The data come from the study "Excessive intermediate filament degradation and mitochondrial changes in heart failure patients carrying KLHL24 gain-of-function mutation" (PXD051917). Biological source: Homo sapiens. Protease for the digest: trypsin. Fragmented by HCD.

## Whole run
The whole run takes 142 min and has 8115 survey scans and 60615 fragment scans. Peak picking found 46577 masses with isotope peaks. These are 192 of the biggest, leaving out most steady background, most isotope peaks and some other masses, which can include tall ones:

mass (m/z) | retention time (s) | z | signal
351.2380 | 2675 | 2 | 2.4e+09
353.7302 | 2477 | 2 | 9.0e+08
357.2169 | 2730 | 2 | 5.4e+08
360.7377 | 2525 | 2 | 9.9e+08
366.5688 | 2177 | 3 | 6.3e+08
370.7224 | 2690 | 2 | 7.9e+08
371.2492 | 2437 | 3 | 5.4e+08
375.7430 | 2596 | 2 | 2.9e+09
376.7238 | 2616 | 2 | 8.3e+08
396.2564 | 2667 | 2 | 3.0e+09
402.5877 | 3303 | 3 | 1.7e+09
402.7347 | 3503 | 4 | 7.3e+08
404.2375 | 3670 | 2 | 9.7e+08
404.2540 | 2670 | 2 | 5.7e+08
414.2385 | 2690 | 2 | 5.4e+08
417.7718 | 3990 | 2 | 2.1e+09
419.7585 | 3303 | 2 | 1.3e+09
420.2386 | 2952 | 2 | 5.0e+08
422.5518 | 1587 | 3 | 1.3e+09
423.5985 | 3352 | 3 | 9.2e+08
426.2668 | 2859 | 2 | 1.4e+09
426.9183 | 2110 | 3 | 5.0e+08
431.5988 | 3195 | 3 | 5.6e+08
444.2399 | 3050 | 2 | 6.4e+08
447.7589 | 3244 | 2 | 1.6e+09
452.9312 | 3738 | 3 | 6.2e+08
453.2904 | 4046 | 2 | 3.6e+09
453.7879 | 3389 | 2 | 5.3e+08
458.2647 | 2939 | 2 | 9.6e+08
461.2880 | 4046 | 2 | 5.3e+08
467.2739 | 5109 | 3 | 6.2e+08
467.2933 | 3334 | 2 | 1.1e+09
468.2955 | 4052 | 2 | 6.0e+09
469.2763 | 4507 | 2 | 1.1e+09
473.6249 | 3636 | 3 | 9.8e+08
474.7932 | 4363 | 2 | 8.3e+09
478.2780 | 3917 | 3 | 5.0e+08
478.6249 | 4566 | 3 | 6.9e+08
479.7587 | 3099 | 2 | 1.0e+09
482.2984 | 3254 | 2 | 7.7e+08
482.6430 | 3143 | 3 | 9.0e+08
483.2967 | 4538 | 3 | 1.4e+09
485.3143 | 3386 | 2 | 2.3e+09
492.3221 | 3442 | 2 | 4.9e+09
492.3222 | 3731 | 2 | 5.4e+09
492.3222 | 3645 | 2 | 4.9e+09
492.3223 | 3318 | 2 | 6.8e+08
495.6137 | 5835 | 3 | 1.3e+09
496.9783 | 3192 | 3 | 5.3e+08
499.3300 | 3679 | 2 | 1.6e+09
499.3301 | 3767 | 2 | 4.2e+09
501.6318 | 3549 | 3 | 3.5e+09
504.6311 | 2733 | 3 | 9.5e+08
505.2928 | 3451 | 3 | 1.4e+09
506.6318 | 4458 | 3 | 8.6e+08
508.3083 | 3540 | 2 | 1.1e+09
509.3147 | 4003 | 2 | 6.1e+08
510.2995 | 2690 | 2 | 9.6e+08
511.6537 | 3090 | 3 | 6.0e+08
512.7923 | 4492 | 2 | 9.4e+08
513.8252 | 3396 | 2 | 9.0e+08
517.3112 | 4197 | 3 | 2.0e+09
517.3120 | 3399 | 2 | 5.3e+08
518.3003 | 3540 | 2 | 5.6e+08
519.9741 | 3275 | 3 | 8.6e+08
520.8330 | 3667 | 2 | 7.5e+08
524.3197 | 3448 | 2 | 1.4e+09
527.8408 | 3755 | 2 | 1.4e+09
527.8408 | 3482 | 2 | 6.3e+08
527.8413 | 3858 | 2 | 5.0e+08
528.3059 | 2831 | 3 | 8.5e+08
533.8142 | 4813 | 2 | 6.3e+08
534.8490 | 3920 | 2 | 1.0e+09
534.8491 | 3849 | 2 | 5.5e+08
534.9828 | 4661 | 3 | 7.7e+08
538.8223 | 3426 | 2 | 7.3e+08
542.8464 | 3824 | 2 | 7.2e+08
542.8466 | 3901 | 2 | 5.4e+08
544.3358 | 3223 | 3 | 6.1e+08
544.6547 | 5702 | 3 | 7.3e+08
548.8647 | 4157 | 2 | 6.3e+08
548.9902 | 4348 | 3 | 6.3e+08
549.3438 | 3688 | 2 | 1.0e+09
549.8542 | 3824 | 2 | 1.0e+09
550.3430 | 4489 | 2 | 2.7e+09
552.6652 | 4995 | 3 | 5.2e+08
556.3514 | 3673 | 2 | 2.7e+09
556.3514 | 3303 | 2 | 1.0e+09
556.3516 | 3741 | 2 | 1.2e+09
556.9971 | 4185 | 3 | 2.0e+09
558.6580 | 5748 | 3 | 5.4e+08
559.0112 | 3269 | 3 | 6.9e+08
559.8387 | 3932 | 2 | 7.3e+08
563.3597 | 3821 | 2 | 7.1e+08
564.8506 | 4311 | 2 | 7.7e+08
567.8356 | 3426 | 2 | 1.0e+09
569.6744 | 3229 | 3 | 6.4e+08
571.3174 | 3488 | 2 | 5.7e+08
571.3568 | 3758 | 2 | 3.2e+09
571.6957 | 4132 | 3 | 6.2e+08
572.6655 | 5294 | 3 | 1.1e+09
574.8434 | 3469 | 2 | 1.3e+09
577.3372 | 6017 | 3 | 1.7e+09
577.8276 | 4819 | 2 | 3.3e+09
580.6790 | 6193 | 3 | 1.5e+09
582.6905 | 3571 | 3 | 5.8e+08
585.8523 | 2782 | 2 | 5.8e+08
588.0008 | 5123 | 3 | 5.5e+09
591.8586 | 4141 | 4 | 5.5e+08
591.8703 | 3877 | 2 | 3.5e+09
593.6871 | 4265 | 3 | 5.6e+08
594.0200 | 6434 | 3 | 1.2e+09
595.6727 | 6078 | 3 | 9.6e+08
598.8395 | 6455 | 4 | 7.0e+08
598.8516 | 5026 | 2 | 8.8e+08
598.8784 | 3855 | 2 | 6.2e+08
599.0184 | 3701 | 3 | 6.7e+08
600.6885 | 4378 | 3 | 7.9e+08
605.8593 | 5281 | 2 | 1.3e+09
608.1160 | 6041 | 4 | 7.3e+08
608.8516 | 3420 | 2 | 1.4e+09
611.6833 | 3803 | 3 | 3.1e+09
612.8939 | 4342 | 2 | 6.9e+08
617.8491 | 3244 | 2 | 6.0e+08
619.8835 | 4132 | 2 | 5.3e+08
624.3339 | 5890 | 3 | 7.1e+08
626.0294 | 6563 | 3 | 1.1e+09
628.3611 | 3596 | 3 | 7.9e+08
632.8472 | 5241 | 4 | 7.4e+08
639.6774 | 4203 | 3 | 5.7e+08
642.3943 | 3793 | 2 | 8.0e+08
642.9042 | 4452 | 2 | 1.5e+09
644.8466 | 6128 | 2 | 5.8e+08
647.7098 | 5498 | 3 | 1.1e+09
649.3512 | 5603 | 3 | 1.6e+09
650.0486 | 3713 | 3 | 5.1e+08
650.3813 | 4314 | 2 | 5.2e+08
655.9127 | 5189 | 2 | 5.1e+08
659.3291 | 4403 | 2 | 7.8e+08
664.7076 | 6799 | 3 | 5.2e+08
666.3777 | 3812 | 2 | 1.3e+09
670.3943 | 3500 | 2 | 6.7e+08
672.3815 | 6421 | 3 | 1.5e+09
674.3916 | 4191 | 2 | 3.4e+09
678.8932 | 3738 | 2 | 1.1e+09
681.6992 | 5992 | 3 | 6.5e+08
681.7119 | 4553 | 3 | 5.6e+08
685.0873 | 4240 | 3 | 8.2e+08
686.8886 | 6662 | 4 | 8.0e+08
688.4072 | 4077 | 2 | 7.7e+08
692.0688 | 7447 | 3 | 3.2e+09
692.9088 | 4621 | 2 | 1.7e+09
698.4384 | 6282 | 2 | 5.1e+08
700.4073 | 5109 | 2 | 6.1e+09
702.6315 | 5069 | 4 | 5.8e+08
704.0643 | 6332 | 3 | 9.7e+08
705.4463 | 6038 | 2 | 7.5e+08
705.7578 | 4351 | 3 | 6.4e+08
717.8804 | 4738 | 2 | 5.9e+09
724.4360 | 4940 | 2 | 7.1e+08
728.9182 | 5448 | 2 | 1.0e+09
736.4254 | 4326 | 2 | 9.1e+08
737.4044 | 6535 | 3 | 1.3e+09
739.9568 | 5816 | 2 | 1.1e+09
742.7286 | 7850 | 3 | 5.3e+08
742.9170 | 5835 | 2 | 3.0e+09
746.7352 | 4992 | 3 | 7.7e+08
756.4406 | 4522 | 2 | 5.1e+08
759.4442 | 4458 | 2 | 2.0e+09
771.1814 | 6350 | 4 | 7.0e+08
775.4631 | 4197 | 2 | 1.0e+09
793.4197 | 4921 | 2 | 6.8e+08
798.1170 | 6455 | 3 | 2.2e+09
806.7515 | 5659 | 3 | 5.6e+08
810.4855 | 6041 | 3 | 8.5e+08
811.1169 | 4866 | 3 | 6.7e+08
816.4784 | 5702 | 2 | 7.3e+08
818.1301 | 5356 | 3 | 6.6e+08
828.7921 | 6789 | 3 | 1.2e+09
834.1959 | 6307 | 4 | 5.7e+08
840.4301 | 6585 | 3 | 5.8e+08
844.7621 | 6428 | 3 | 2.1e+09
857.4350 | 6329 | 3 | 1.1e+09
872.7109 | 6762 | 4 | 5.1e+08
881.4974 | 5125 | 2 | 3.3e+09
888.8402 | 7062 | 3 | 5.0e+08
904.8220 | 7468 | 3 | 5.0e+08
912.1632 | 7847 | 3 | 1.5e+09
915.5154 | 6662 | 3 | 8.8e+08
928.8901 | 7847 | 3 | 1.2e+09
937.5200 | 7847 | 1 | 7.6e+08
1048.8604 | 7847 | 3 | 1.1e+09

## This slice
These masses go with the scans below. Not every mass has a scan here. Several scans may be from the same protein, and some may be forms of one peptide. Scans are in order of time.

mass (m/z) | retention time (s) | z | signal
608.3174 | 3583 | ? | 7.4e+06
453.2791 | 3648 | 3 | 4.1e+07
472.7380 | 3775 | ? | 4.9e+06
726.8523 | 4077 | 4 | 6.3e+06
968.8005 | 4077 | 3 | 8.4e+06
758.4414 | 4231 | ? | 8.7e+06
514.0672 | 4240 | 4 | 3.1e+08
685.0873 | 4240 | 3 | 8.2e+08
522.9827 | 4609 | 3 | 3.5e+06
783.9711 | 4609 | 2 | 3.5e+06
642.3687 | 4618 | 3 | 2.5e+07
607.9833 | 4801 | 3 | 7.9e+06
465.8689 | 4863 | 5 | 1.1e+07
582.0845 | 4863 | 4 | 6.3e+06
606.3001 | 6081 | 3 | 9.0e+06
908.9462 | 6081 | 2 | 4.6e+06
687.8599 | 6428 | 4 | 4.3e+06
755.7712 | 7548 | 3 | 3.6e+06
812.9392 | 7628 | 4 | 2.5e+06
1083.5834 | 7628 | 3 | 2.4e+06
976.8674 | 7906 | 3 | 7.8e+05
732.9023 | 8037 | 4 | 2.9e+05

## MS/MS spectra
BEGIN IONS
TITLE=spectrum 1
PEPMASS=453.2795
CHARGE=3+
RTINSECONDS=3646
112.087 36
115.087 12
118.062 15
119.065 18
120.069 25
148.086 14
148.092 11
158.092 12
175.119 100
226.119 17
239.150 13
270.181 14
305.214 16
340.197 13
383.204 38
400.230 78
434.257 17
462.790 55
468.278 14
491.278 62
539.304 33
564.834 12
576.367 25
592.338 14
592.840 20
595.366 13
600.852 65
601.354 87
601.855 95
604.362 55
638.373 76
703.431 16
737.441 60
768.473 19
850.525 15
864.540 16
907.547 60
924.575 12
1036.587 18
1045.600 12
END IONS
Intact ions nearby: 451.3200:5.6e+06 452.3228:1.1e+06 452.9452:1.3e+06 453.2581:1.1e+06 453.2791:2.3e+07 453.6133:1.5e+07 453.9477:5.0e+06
Ions assigned: 175.12 is y1 +R | 400.23 is y3 +PQ | 924.58 is y8 | 462.79 is y8^2+ | 434.26 is b1 +[TMTpro]-E | 491.28 is b2 +G | 604.36 is b3 +L | 703.43 is b4 +V | 158.09 is y1-NH3 | 383.20 is y3-NH3 | 539.30 is y4-NH3 | 638.37 is y5-NH3 | 737.44 is y6-NH3 | 850.53 is y7-NH3 | 907.55 is y8-NH3 | 576.37 is a3 | 226.12 is internal PQ | 270.18 is internal GLV | 112.09 is R-NH3 immonium | 305.21 is tag ion
Proposed peptide: [TMTpro]-EGLVVRPQR
Confidence: near certain, 99%
Runners-up: n/a
Source protein: Small ribosomal subunit protein mS26 (MRPS26, Q9BYN8)

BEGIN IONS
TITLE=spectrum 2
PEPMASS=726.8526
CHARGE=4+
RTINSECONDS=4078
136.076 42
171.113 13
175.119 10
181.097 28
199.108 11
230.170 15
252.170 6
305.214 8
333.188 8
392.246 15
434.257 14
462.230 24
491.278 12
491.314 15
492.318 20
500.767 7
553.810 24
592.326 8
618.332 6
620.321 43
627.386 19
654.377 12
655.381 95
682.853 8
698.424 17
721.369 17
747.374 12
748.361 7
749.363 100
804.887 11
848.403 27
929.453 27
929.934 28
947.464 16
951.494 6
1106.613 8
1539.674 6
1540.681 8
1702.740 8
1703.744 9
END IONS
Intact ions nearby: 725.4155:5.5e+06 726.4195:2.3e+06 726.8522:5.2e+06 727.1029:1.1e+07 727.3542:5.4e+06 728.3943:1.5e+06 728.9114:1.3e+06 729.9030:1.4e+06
Ions assigned: 175.12 is y1 +R | 333.19 is y3 +SA | 462.23 is y4 +E | 1106.61 is y7 +PK[TMTpro]D | 553.81 is y7^2+ | 618.33 is y8^2+ +E | 682.85 is y9^2+ +E | 747.37 is y10^2+ +E | 804.89 is y11^2+ +D | 848.40 is y12^2+ +S | 929.93 is y13^2+ +Y | 434.26 is b1 +[TMTpro]-E | 491.28 is b2 +G | 620.32 is b3 +E | 749.36 is b4 +E | 947.46 is b6 +PT | 929.45 is b6-H2O | 592.33 is a3 | 721.37 is a4 | 171.11 is internal PT-CO | 181.10 is internal PT-H2O | 199.11 is internal PT | 136.08 is Y immonium | 305.21 is tag ion
Proposed peptide: [TMTpro]-EGEEPTVYSDEEEPK[TMTpro]DESAR
Confidence: near certain, 99%
Runners-up: n/a
Source protein: Membrane-associated progesterone receptor component 1 (PGRMC1, O00264)

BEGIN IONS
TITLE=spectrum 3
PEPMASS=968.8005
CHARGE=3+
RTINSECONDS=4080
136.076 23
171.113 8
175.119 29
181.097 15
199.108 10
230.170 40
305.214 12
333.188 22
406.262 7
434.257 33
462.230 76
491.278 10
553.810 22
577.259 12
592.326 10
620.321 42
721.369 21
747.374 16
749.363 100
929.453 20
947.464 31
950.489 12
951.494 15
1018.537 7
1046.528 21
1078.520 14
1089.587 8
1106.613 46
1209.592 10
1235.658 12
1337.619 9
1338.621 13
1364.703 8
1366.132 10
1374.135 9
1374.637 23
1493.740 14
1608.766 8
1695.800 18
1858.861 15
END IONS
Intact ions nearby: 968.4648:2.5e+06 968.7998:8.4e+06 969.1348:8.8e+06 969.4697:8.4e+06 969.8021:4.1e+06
The same neutral mass as scan 2, in a different charge state and at about the same time. Recurring here: that scan's b4, b6, y1, y3, y4, y7, y7^2+ and y10^2+.
Ions assigned: 175.12 is y1 +R | 333.19 is y3 +SA | 462.23 is y4 +E | 577.26 is y5 +D | 1106.61 is y7 +PK[TMTpro] | 553.81 is y7^2+ | 1235.66 is y8 +E | 1364.70 is y9 +E | 1493.74 is y10 +E | 747.37 is y10^2+ | 1608.77 is y11 +D | 1695.80 is y12 +S | 1858.86 is y13 +Y | 1078.52 is y16^2+ +PTV | 434.26 is b1 +[TMTpro]-E | 491.28 is b2 +G | 620.32 is b3 +E | 749.36 is b4 +E | 947.46 is b6 +PT | 1046.53 is b7 +V | 1209.59 is b8 +Y | 1089.59 is y7-NH3 | 929.45 is b6-H2O | 406.26 is a1 | 592.33 is a3 | 721.37 is a4 | 1018.54 is a7 | 171.11 is internal PT-CO | 181.10 is internal PT-H2O | 199.11 is internal PT | 136.08 is Y immonium | 305.21 is tag ion
Proposed peptide: [TMTpro]-EGEEPTVYSDEEEPK[TMTpro]DESAR
Confidence: near certain, 99%
Runners-up: n/a
Source protein: Membrane-associated progesterone receptor component 1 (PGRMC1, O00264)

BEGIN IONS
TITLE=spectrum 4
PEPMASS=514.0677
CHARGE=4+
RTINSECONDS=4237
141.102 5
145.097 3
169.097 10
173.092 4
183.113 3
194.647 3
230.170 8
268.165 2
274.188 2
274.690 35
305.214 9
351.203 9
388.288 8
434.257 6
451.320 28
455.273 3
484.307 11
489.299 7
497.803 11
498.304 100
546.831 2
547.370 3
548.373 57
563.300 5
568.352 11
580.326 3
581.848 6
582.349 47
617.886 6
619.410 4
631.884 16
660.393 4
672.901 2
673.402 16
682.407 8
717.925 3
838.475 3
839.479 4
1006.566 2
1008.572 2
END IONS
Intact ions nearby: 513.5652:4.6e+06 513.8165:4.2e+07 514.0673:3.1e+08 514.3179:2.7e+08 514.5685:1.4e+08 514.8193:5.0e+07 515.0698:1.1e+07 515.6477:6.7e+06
Ions assigned: 451.32 is y1 +K[TMTpro] | 548.37 is y2 +P | 274.69 is y2^2+ | 619.41 is y3 +A | 434.26 is b1 +[TMTpro]-E | 563.30 is b2 +E | 498.30 is b3^2+ +K[TMTpro] | 546.83 is b4^2+ +P | 582.35 is b5^2+ +A | 631.88 is b6^2+ +V | 682.41 is b7^2+ +T | 717.93 is b8^2+ +A | 489.30 is b3-H2O^2+ | 673.40 is b7-H2O^2+ | 141.10 is internal PA-CO | 145.10 is internal TA-CO | 169.10 is internal PA | 173.09 is internal TA | 268.17 is internal PAV | 305.21 is tag ion
Proposed peptide: [TMTpro]-EEK[TMTpro]PAVTAAPK[TMTpro]
Confidence: near certain, 99%
Runners-up: n/a
Source protein: Alpha-crystallin B chain (CRYAB, P02511)

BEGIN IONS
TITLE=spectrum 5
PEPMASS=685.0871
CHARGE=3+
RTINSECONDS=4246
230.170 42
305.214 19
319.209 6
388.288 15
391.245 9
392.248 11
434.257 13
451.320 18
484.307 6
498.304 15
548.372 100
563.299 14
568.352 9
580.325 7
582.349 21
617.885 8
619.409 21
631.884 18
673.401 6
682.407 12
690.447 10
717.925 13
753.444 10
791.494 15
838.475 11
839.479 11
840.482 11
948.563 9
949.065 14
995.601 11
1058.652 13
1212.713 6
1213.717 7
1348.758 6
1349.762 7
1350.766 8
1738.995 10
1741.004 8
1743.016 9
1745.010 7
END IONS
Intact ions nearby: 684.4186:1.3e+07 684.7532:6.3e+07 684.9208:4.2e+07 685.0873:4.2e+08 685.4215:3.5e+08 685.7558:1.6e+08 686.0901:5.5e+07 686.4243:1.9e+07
Same neutral mass as scan 4, in a different charge state and at about the same time. Shared peaks include that scan's b3^2+, b5^2+, b6^2+, b7^2+, b8^2+, y1, y2 and y3.
Ions assigned: 451.32 is y1 +K[TMTpro] | 548.37 is y2 +P | 619.41 is y3 +A | 690.45 is y4 +A | 791.49 is y5 +T | 1058.65 is y8 +PAV | 434.26 is b1 +[TMTpro]-E | 563.30 is b2 +E | 995.60 is b3 +K[TMTpro] | 498.30 is b3^2+ | 582.35 is b5^2+ +PA | 631.88 is b6^2+ +V | 682.41 is b7^2+ +T | 717.93 is b8^2+ +A | 753.44 is b9^2+ +A | 673.40 is b7-H2O^2+ | 305.21 is tag ion
Proposed peptide: [TMTpro]-EEK[TMTpro]PAVTAAPK[TMTpro]
Confidence: near certain, 99%
Runners-up: n/a
Source protein: Alpha-crystallin B chain (CRYAB, P02511)

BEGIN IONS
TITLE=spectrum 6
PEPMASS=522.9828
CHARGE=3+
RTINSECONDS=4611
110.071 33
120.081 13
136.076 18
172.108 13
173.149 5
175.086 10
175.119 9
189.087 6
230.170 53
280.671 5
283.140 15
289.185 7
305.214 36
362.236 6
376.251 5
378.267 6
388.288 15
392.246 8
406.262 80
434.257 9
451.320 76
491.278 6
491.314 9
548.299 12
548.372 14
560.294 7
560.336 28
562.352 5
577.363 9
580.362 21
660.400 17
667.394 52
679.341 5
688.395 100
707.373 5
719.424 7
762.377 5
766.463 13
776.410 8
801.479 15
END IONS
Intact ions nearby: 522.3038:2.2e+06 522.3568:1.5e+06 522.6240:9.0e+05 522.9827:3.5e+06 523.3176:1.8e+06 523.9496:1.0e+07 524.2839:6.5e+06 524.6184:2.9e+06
Ions assigned: 451.32 is y1 +K[TMTpro] | 580.36 is y2 +E | 667.39 is y3 +S | 766.46 is y4 +V | 406.26 is b1 +[TMTpro]-T | 560.34 is b3 +PG | 688.40 is b4 +Q | 801.48 is b5 +I | 562.35 is y2-H2O | 378.27 is a1 | 660.40 is a4 | 283.14 is internal PGQ | 305.21 is tag ion
Proposed peptide: [TMTpro]-TPGQIVSEK[TMTpro]
Confidence: near certain, 99%
Runners-up: n/a
Source protein: Glutamyl-tRNA(Gln) amidotransferase subunit B, mitochondrial (GATB, O75879)

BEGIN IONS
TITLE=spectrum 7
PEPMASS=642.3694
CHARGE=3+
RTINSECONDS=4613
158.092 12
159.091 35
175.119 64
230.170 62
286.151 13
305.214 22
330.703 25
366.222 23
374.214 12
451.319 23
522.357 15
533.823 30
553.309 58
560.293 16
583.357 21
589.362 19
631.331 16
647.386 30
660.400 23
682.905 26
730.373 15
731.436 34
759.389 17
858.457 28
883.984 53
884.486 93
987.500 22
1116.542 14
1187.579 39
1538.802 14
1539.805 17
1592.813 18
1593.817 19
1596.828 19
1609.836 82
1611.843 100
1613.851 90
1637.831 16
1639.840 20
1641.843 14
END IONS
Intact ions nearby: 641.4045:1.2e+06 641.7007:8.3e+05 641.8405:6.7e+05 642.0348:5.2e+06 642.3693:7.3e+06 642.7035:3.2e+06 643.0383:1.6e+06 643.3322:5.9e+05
Ions assigned: 175.12 is y1 +R | 374.21 is y3 +AQ | 560.29 is y4 +W | 631.33 is y5 +A | 759.39 is y6 +Q | 858.46 is y7 +V | 987.50 is y8 +E | 1116.54 is y9 +E | 1187.58 is y10 +A | 533.82 is b4^2+ | 583.36 is b5^2+ +V | 647.39 is b6^2+ +Q | 682.91 is b7^2+ +A | 158.09 is y1-NH3 | 286.15 is y2-NH3 | 159.09 is W immonium | 305.21 is tag ion
Proposed peptide: [TMTpro]-K[TMTpro]AEEVQAWAQR as its M+1 isotope
Confidence: near certain, 99%
Runners-up: n/a
Source protein: Small ribosomal subunit protein mS26 (MRPS26, Q9BYN8)

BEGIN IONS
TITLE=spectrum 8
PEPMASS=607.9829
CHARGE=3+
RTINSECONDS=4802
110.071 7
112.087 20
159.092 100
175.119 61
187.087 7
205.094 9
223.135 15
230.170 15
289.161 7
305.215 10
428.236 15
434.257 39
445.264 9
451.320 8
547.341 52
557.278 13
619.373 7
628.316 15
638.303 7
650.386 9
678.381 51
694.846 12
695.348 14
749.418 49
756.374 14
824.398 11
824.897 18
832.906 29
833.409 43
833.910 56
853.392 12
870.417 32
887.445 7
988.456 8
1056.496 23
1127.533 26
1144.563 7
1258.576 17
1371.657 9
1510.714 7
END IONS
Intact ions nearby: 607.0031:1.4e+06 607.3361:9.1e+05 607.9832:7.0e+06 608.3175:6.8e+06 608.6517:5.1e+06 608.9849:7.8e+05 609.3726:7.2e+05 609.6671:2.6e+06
Ions assigned: 175.12 is y1 +R | 445.26 is y3 +NR | 223.14 is y3^2+ | 887.45 is y7 | 1144.56 is y9 +AW | 638.30 is y10^2+ +M | 694.85 is y11^2+ +L | 434.26 is b1 +[TMTpro]-E | 547.34 is b2 +L | 678.38 is b3 +M | 749.42 is b4 +A | 428.24 is y3-NH3 | 557.28 is y4-NH3 | 628.32 is y5-NH3 | 756.37 is y6-NH3 | 870.42 is y7-NH3 | 1056.50 is y8-NH3 | 1127.53 is y9-NH3 | 1258.58 is y10-NH3 | 1371.66 is y11-NH3 | 650.39 is a3 | 112.09 is R-NH3 immonium | 159.09 is W immonium | 305.22 is tag ion | 695.35 is y11^2+ isotope
Proposed peptide: [TMTpro]-ELMAWNQAENRR
Confidence: near certain, 99%
Runners-up: n/a
Source protein: Small ribosomal subunit protein mS26 (MRPS26, Q9BYN8)

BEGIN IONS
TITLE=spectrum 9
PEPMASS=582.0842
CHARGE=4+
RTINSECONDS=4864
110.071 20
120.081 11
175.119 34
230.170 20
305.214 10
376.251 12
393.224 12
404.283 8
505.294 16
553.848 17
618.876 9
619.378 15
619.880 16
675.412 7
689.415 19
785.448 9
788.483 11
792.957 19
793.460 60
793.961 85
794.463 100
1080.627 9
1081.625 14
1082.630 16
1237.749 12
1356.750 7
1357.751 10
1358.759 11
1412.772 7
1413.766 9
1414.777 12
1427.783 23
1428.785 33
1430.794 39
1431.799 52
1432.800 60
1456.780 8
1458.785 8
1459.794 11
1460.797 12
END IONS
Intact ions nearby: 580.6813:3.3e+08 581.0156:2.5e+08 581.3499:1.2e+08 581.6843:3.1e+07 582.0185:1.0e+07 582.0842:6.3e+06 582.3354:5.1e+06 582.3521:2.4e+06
Ions assigned: 175.12 is y1 +R | 404.28 is b1 +[TMTpro]-V | 689.42 is b4 +LGD | 788.48 is b5 +V | 110.07 is H immonium | 305.21 is tag ion
Proposed peptide: [TMTpro]-VLGDVIEVHGK[TMTpro]HEER
Confidence: very likely, 90%
Runners-up: n/a
Source protein: Alpha-crystallin B chain (CRYAB, P02511)

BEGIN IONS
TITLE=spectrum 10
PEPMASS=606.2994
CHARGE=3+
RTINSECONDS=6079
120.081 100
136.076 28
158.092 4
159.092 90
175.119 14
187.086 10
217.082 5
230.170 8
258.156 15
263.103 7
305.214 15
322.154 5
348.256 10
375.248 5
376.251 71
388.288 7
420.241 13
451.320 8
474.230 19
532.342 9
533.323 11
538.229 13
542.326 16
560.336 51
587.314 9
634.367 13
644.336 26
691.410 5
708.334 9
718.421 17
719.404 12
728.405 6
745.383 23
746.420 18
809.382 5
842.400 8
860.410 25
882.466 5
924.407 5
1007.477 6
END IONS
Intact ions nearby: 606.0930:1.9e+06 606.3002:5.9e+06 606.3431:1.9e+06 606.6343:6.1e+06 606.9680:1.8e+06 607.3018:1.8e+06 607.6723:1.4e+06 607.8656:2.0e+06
Ions assigned: 175.12 is y1 +R | 322.15 is y2 +M[Oxidation] | 538.23 is y4 +SE | 708.33 is y6 +GL | 809.38 is y7 +T | 924.41 is y8 +D | 376.25 is b1 +[TMTpro]-A | 560.34 is b3 +PS | 746.42 is b4 +W | 158.09 is y1-NH3 | 258.16 is y2-CH4SO | 474.23 is y4-CH4SO | 587.31 is y5-CH4SO | 644.34 is y6-CH4SO | 745.38 is y7-CH4SO | 860.41 is y8-CH4SO | 1007.48 is y9-CH4SO | 542.33 is b3-H2O | 728.41 is b4-H2O | 348.26 is a1 | 532.34 is a3 | 718.42 is a4 | 217.08 is internal DT | 263.10 is internal FD | 120.08 is F immonium | 159.09 is W immonium | 305.21 is tag ion
Proposed peptide: [TMTpro]-APSWFDTGLSEM[Oxidation]R
Confidence: near certain, 99%
Runners-up: n/a
Source protein: Alpha-crystallin B chain (CRYAB, P02511)

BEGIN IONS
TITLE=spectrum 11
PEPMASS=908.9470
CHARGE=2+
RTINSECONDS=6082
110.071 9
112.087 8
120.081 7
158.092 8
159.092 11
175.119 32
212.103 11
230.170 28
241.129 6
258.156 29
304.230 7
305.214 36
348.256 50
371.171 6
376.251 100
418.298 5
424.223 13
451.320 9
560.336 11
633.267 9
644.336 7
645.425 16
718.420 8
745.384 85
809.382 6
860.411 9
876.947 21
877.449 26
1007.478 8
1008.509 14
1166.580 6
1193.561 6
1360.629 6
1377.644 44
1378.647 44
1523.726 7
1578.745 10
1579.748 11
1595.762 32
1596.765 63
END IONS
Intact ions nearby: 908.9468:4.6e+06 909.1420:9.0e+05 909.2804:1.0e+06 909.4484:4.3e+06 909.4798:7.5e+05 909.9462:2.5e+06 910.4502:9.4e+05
The same neutral mass as scan 10, in a different charge state and at about the same time. Recurring here: scan 10's b1, b3, y1 and y7.
Ions assigned: 175.12 is y1 +R | 809.38 is y7 | 376.25 is b1 +[TMTpro]-A | 560.34 is b3 +PS | 1008.51 is b6 +WFD | 1166.58 is b8 +TG | 158.09 is y1-NH3 | 258.16 is y2-CH4SO | 644.34 is y6-CH4SO | 745.38 is y7-CH4SO | 860.41 is y8-CH4SO | 1007.48 is y9-CH4SO | 1193.56 is y10-CH4SO | 1377.64 is y12-CH4SO | 348.26 is a1 | 876.95 is precursor-CH4SO^2+ | 371.17 is internal PSW | 633.27 is internal PSWFD | 112.09 is R-NH3 immonium | 120.08 is F immonium | 159.09 is W immonium | 305.21 is tag ion | 877.45 is precursor-CH4SO^2+ isotope | 1378.65 is y12-CH4SO isotope
Proposed peptide: [TMTpro]-APSWFDTGLSEM[Oxidation]R
Confidence: very likely, 90%
Runners-up: n/a
Source protein: Alpha-crystallin B chain (CRYAB, P02511)

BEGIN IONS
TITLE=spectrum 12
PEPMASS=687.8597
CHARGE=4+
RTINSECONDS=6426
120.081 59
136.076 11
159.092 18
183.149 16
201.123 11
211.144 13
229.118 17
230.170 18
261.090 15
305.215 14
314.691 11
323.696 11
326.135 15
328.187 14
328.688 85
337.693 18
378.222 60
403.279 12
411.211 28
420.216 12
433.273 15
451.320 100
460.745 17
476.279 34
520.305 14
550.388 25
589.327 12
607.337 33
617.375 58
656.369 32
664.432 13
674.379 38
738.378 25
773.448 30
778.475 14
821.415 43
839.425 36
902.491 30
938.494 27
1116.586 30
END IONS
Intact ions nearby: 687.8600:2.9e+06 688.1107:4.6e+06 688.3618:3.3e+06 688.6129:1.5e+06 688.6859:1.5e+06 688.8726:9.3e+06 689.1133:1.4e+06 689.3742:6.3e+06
Ions assigned: 451.32 is y1 +K[TMTpro] | 550.39 is y2 +V | 664.43 is y3 +N | 778.48 is y4 +N | 433.27 is b1 +[TMTpro]-Q | 520.31 is b2 +S | 607.34 is b3 +S | 738.38 is b4 +M | 839.43 is b5 +T | 938.49 is b6 +V | 589.33 is b3-H2O | 821.42 is b5-H2O | 120.08 is F immonium | 305.22 is tag ion
Proposed peptide: [TMTpro]-QSSMTVMEAQESPLFNNVK[TMTpro]
Confidence: near certain, 99%
Runners-up: n/a
Source protein: Vacuolar protein-sorting-associated protein 25 (VPS25, Q9BRG1)

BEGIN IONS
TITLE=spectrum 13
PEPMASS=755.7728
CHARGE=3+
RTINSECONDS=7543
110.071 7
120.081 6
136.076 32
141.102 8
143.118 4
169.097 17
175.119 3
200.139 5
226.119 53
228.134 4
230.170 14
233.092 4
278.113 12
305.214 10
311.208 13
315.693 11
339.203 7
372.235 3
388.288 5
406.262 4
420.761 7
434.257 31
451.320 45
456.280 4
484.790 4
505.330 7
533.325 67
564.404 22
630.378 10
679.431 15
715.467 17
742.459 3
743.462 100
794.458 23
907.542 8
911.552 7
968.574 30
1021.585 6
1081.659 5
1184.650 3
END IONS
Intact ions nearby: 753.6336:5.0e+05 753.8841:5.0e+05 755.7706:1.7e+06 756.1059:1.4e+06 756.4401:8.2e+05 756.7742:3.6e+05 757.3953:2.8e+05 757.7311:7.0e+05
Ions assigned: 451.32 is y1 +K[TMTpro] | 564.40 is y2 +L | 679.43 is y3 +D | 794.46 is y4 +D | 907.54 is y5 +L | 1021.59 is y6 +N | 1184.65 is y7 +Y | 434.26 is b1 +[TMTpro]-E | 533.33 is b2 +V | 630.38 is b3 +P | 743.46 is b4 +L | 911.55 is b6 +PA | 968.57 is b7 +G | 1081.66 is b8 +I | 406.26 is a1 | 505.33 is a2 | 715.47 is a4 | 141.10 is internal PA-CO | 169.10 is internal PA | 200.14 is internal NL-CO | 226.12 is internal PAG | 228.13 is internal NL | 278.11 is internal YN | 339.20 is internal LPAG | 136.08 is Y immonium | 305.21 is tag ion
Proposed peptide: [TMTpro]-EVPLPAGIYNLDDLK[TMTpro]
Confidence: near certain, 99%
Runners-up: n/a
Source protein: General transcription and DNA repair factor IIH helicase subunit XPD (ERCC2, P18074)

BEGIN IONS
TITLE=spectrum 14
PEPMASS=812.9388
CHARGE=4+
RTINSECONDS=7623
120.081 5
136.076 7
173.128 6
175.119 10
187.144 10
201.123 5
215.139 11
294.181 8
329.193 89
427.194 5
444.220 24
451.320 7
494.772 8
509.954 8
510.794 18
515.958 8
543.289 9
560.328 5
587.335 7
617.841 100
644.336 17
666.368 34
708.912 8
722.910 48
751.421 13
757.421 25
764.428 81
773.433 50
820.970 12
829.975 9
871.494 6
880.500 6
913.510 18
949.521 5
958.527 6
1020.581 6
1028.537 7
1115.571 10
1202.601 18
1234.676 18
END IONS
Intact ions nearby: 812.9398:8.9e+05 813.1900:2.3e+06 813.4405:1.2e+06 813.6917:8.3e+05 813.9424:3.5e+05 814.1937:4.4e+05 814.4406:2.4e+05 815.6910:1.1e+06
Ions assigned: 175.12 is y1 +R | 329.19 is y3 +GP | 444.22 is y4 +N[Deamidated] | 543.29 is y5 +V | 644.34 is y6 +T | 757.42 is y7 +L | 913.51 is y9 +GV | 1028.54 is y10 +D | 1115.57 is y11 +S | 1202.60 is y12 +S | 1020.58 is b6 | 510.79 is b6^2+ | 560.33 is b7^2+ +V | 1234.68 is b8 +D | 617.84 is b8^2+ | 666.37 is b9^2+ +P | 722.91 is b10^2+ +L | 773.43 is b11^2+ +T | 829.98 is b12^2+ +I | 880.50 is b13^2+ +T | 427.19 is y4-NH3 | 764.43 is b11-H2O^2+ | 820.97 is b12-H2O^2+ | 871.49 is b13-H2O^2+ | 958.53 is b15-H2O^2+ | 173.13 is internal SL-CO | 187.14 is internal LT-CO | 201.12 is internal SL | 215.14 is internal LT | 136.08 is Y immonium
Proposed peptide: [TMTpro]-YRIPADVDPLTITSSLSSDGVLTVN[Deamidated]GPR
Confidence: near certain, 99%
Runners-up: n/a
Source protein: Alpha-crystallin B chain (CRYAB, P02511)

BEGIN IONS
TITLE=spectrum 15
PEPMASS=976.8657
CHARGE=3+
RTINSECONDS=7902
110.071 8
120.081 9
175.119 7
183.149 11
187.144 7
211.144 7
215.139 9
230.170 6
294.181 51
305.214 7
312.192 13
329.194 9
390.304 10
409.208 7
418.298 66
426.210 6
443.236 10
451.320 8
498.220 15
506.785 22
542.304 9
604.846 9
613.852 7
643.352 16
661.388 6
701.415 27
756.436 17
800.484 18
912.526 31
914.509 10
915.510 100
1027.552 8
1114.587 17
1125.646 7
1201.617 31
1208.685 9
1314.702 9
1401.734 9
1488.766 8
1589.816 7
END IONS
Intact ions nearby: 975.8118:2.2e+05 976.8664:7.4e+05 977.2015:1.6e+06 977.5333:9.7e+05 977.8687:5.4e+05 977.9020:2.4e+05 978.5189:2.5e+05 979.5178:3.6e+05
Ions assigned: 175.12 is y1 +R | 329.19 is y3 +GP | 443.24 is y4 +N | 542.30 is y5 +V | 643.35 is y6 +T | 756.44 is y7 +L | 912.53 is y9 +GV | 1027.55 is y10 +D | 1114.59 is y11 +S | 1201.62 is y12 +S | 1314.70 is y13 +L | 1401.73 is y14 +S | 1488.77 is y15 +S | 1589.82 is y16 +T | 418.30 is b1 +[TMTpro]-I | 701.42 is b4 +PAD | 800.48 is b5 +V | 915.51 is b6 +D | 1125.65 is b8 +PL | 426.21 is y4-NH3 | 1208.69 is b9-H2O | 390.30 is a1 | 183.15 is internal PL-CO | 187.14 is internal LT-CO | 211.14 is internal PL | 215.14 is internal LT | 294.18 is internal PLT-H2O | 312.19 is internal PLT | 498.22 is internal PADVD | 305.21 is tag ion
Proposed peptide: [TMTpro]-IPADVDPLTITSSLSSDGVLTVNGPR
Confidence: near certain, 99%
Runners-up: n/a
Source protein: Alpha-crystallin B chain (CRYAB, P02511)

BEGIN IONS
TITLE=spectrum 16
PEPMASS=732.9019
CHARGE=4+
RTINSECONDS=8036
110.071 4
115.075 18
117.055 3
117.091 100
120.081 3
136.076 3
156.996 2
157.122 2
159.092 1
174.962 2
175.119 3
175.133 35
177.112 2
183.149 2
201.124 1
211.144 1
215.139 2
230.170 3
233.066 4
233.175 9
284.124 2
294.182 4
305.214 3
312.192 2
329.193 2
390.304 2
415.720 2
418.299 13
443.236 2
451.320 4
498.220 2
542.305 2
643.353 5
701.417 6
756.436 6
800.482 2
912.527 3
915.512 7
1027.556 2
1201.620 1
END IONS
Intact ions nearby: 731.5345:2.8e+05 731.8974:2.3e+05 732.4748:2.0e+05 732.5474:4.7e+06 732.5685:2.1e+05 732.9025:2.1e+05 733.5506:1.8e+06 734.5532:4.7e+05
Same neutral mass as scan 15, in a different charge state, but 2 min later. Recurring here: scan 15's y3, y4, y5, y6, y7, y9, y10 and y12.
Ions assigned: 175.12 is y1 +R | 329.19 is y3 +GP | 443.24 is y4 +N | 542.31 is y5 +V | 643.35 is y6 +T | 756.44 is y7 +L | 912.53 is y9 +GV | 1027.56 is y10 +D | 1201.62 is y12 +SS | 418.30 is b1 +[TMTpro]-I | 701.42 is b4 +PAD | 800.48 is b5 +V | 915.51 is b6 +D | 390.30 is a1 | 284.12 is internal PAD | 294.18 is internal PLT-H2O | 312.19 is internal PLT | 498.22 is internal PADVD | 305.21 is tag ion
Proposed peptide: [TMTpro]-IPADVDPLTITSSLSSDGVLTVNGPR
Confidence: near certain, 99%
Runners-up: n/a
Source protein: Alpha-crystallin B chain (CRYAB, P02511)

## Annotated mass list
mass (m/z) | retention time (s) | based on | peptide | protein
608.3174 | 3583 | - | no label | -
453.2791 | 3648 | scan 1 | [TMTpro]-EGLVVRPQR | MRPS26
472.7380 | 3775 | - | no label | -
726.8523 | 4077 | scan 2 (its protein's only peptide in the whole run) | [TMTpro]-EGEEPTVYSDEEEPK[TMTpro]DESAR | PGRMC1 (rests on one peptide)
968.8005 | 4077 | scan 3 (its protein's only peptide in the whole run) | [TMTpro]-EGEEPTVYSDEEEPK[TMTpro]DESAR | PGRMC1 (rests on one peptide)
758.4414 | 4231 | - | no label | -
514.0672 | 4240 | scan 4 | [TMTpro]-EEK[TMTpro]PAVTAAPK[TMTpro] | CRYAB
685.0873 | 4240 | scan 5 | [TMTpro]-EEK[TMTpro]PAVTAAPK[TMTpro] | CRYAB
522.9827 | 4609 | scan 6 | [TMTpro]-TPGQIVSEK[TMTpro] | GATB
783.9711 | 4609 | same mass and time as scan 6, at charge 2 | [TMTpro]-TPGQIVSEK[TMTpro] | GATB
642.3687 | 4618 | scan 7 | [TMTpro]-K[TMTpro]AEEVQAWAQR as its M+1 isotope | MRPS26
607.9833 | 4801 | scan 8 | [TMTpro]-ELMAWNQAENRR | MRPS26
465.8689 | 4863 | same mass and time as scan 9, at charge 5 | [TMTpro]-VLGDVIEVHGK[TMTpro]HEER | CRYAB
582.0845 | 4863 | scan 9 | [TMTpro]-VLGDVIEVHGK[TMTpro]HEER | CRYAB
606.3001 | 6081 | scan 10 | [TMTpro]-APSWFDTGLSEM[Oxidation]R | CRYAB
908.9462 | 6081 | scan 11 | [TMTpro]-APSWFDTGLSEM[Oxidation]R | CRYAB
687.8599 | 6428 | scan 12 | [TMTpro]-QSSMTVMEAQESPLFNNVK[TMTpro] | VPS25
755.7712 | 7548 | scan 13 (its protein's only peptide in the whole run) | [TMTpro]-EVPLPAGIYNLDDLK[TMTpro] | ERCC2 (rests on one peptide)
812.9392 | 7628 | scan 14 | [TMTpro]-YRIPADVDPLTITSSLSSDGVLTVN[Deamidated]GPR | CRYAB
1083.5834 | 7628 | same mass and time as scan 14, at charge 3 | [TMTpro]-YRIPADVDPLTITSSLSSDGVLTVN[Deamidated]GPR | CRYAB
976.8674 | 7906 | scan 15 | [TMTpro]-IPADVDPLTITSSLSSDGVLTVNGPR | CRYAB
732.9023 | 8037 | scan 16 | [TMTpro]-IPADVDPLTITSSLSSDGVLTVNGPR | CRYAB

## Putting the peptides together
- Scans 1, 7 and 8: 3 peptides of Small ribosomal subunit protein mS26 (MRPS26, Q9BYN8). These scans cover residues 104-115, 142-152 and 194-202 of its 205 residues.
- Scans 4, 5, 9, 10, 11, 14, 15 and 16: 5 peptides of Alpha-crystallin B chain (CRYAB, P02511). These scans cover residues 57-69, 93-107, 122-149 and 164-174 of its 175 residues.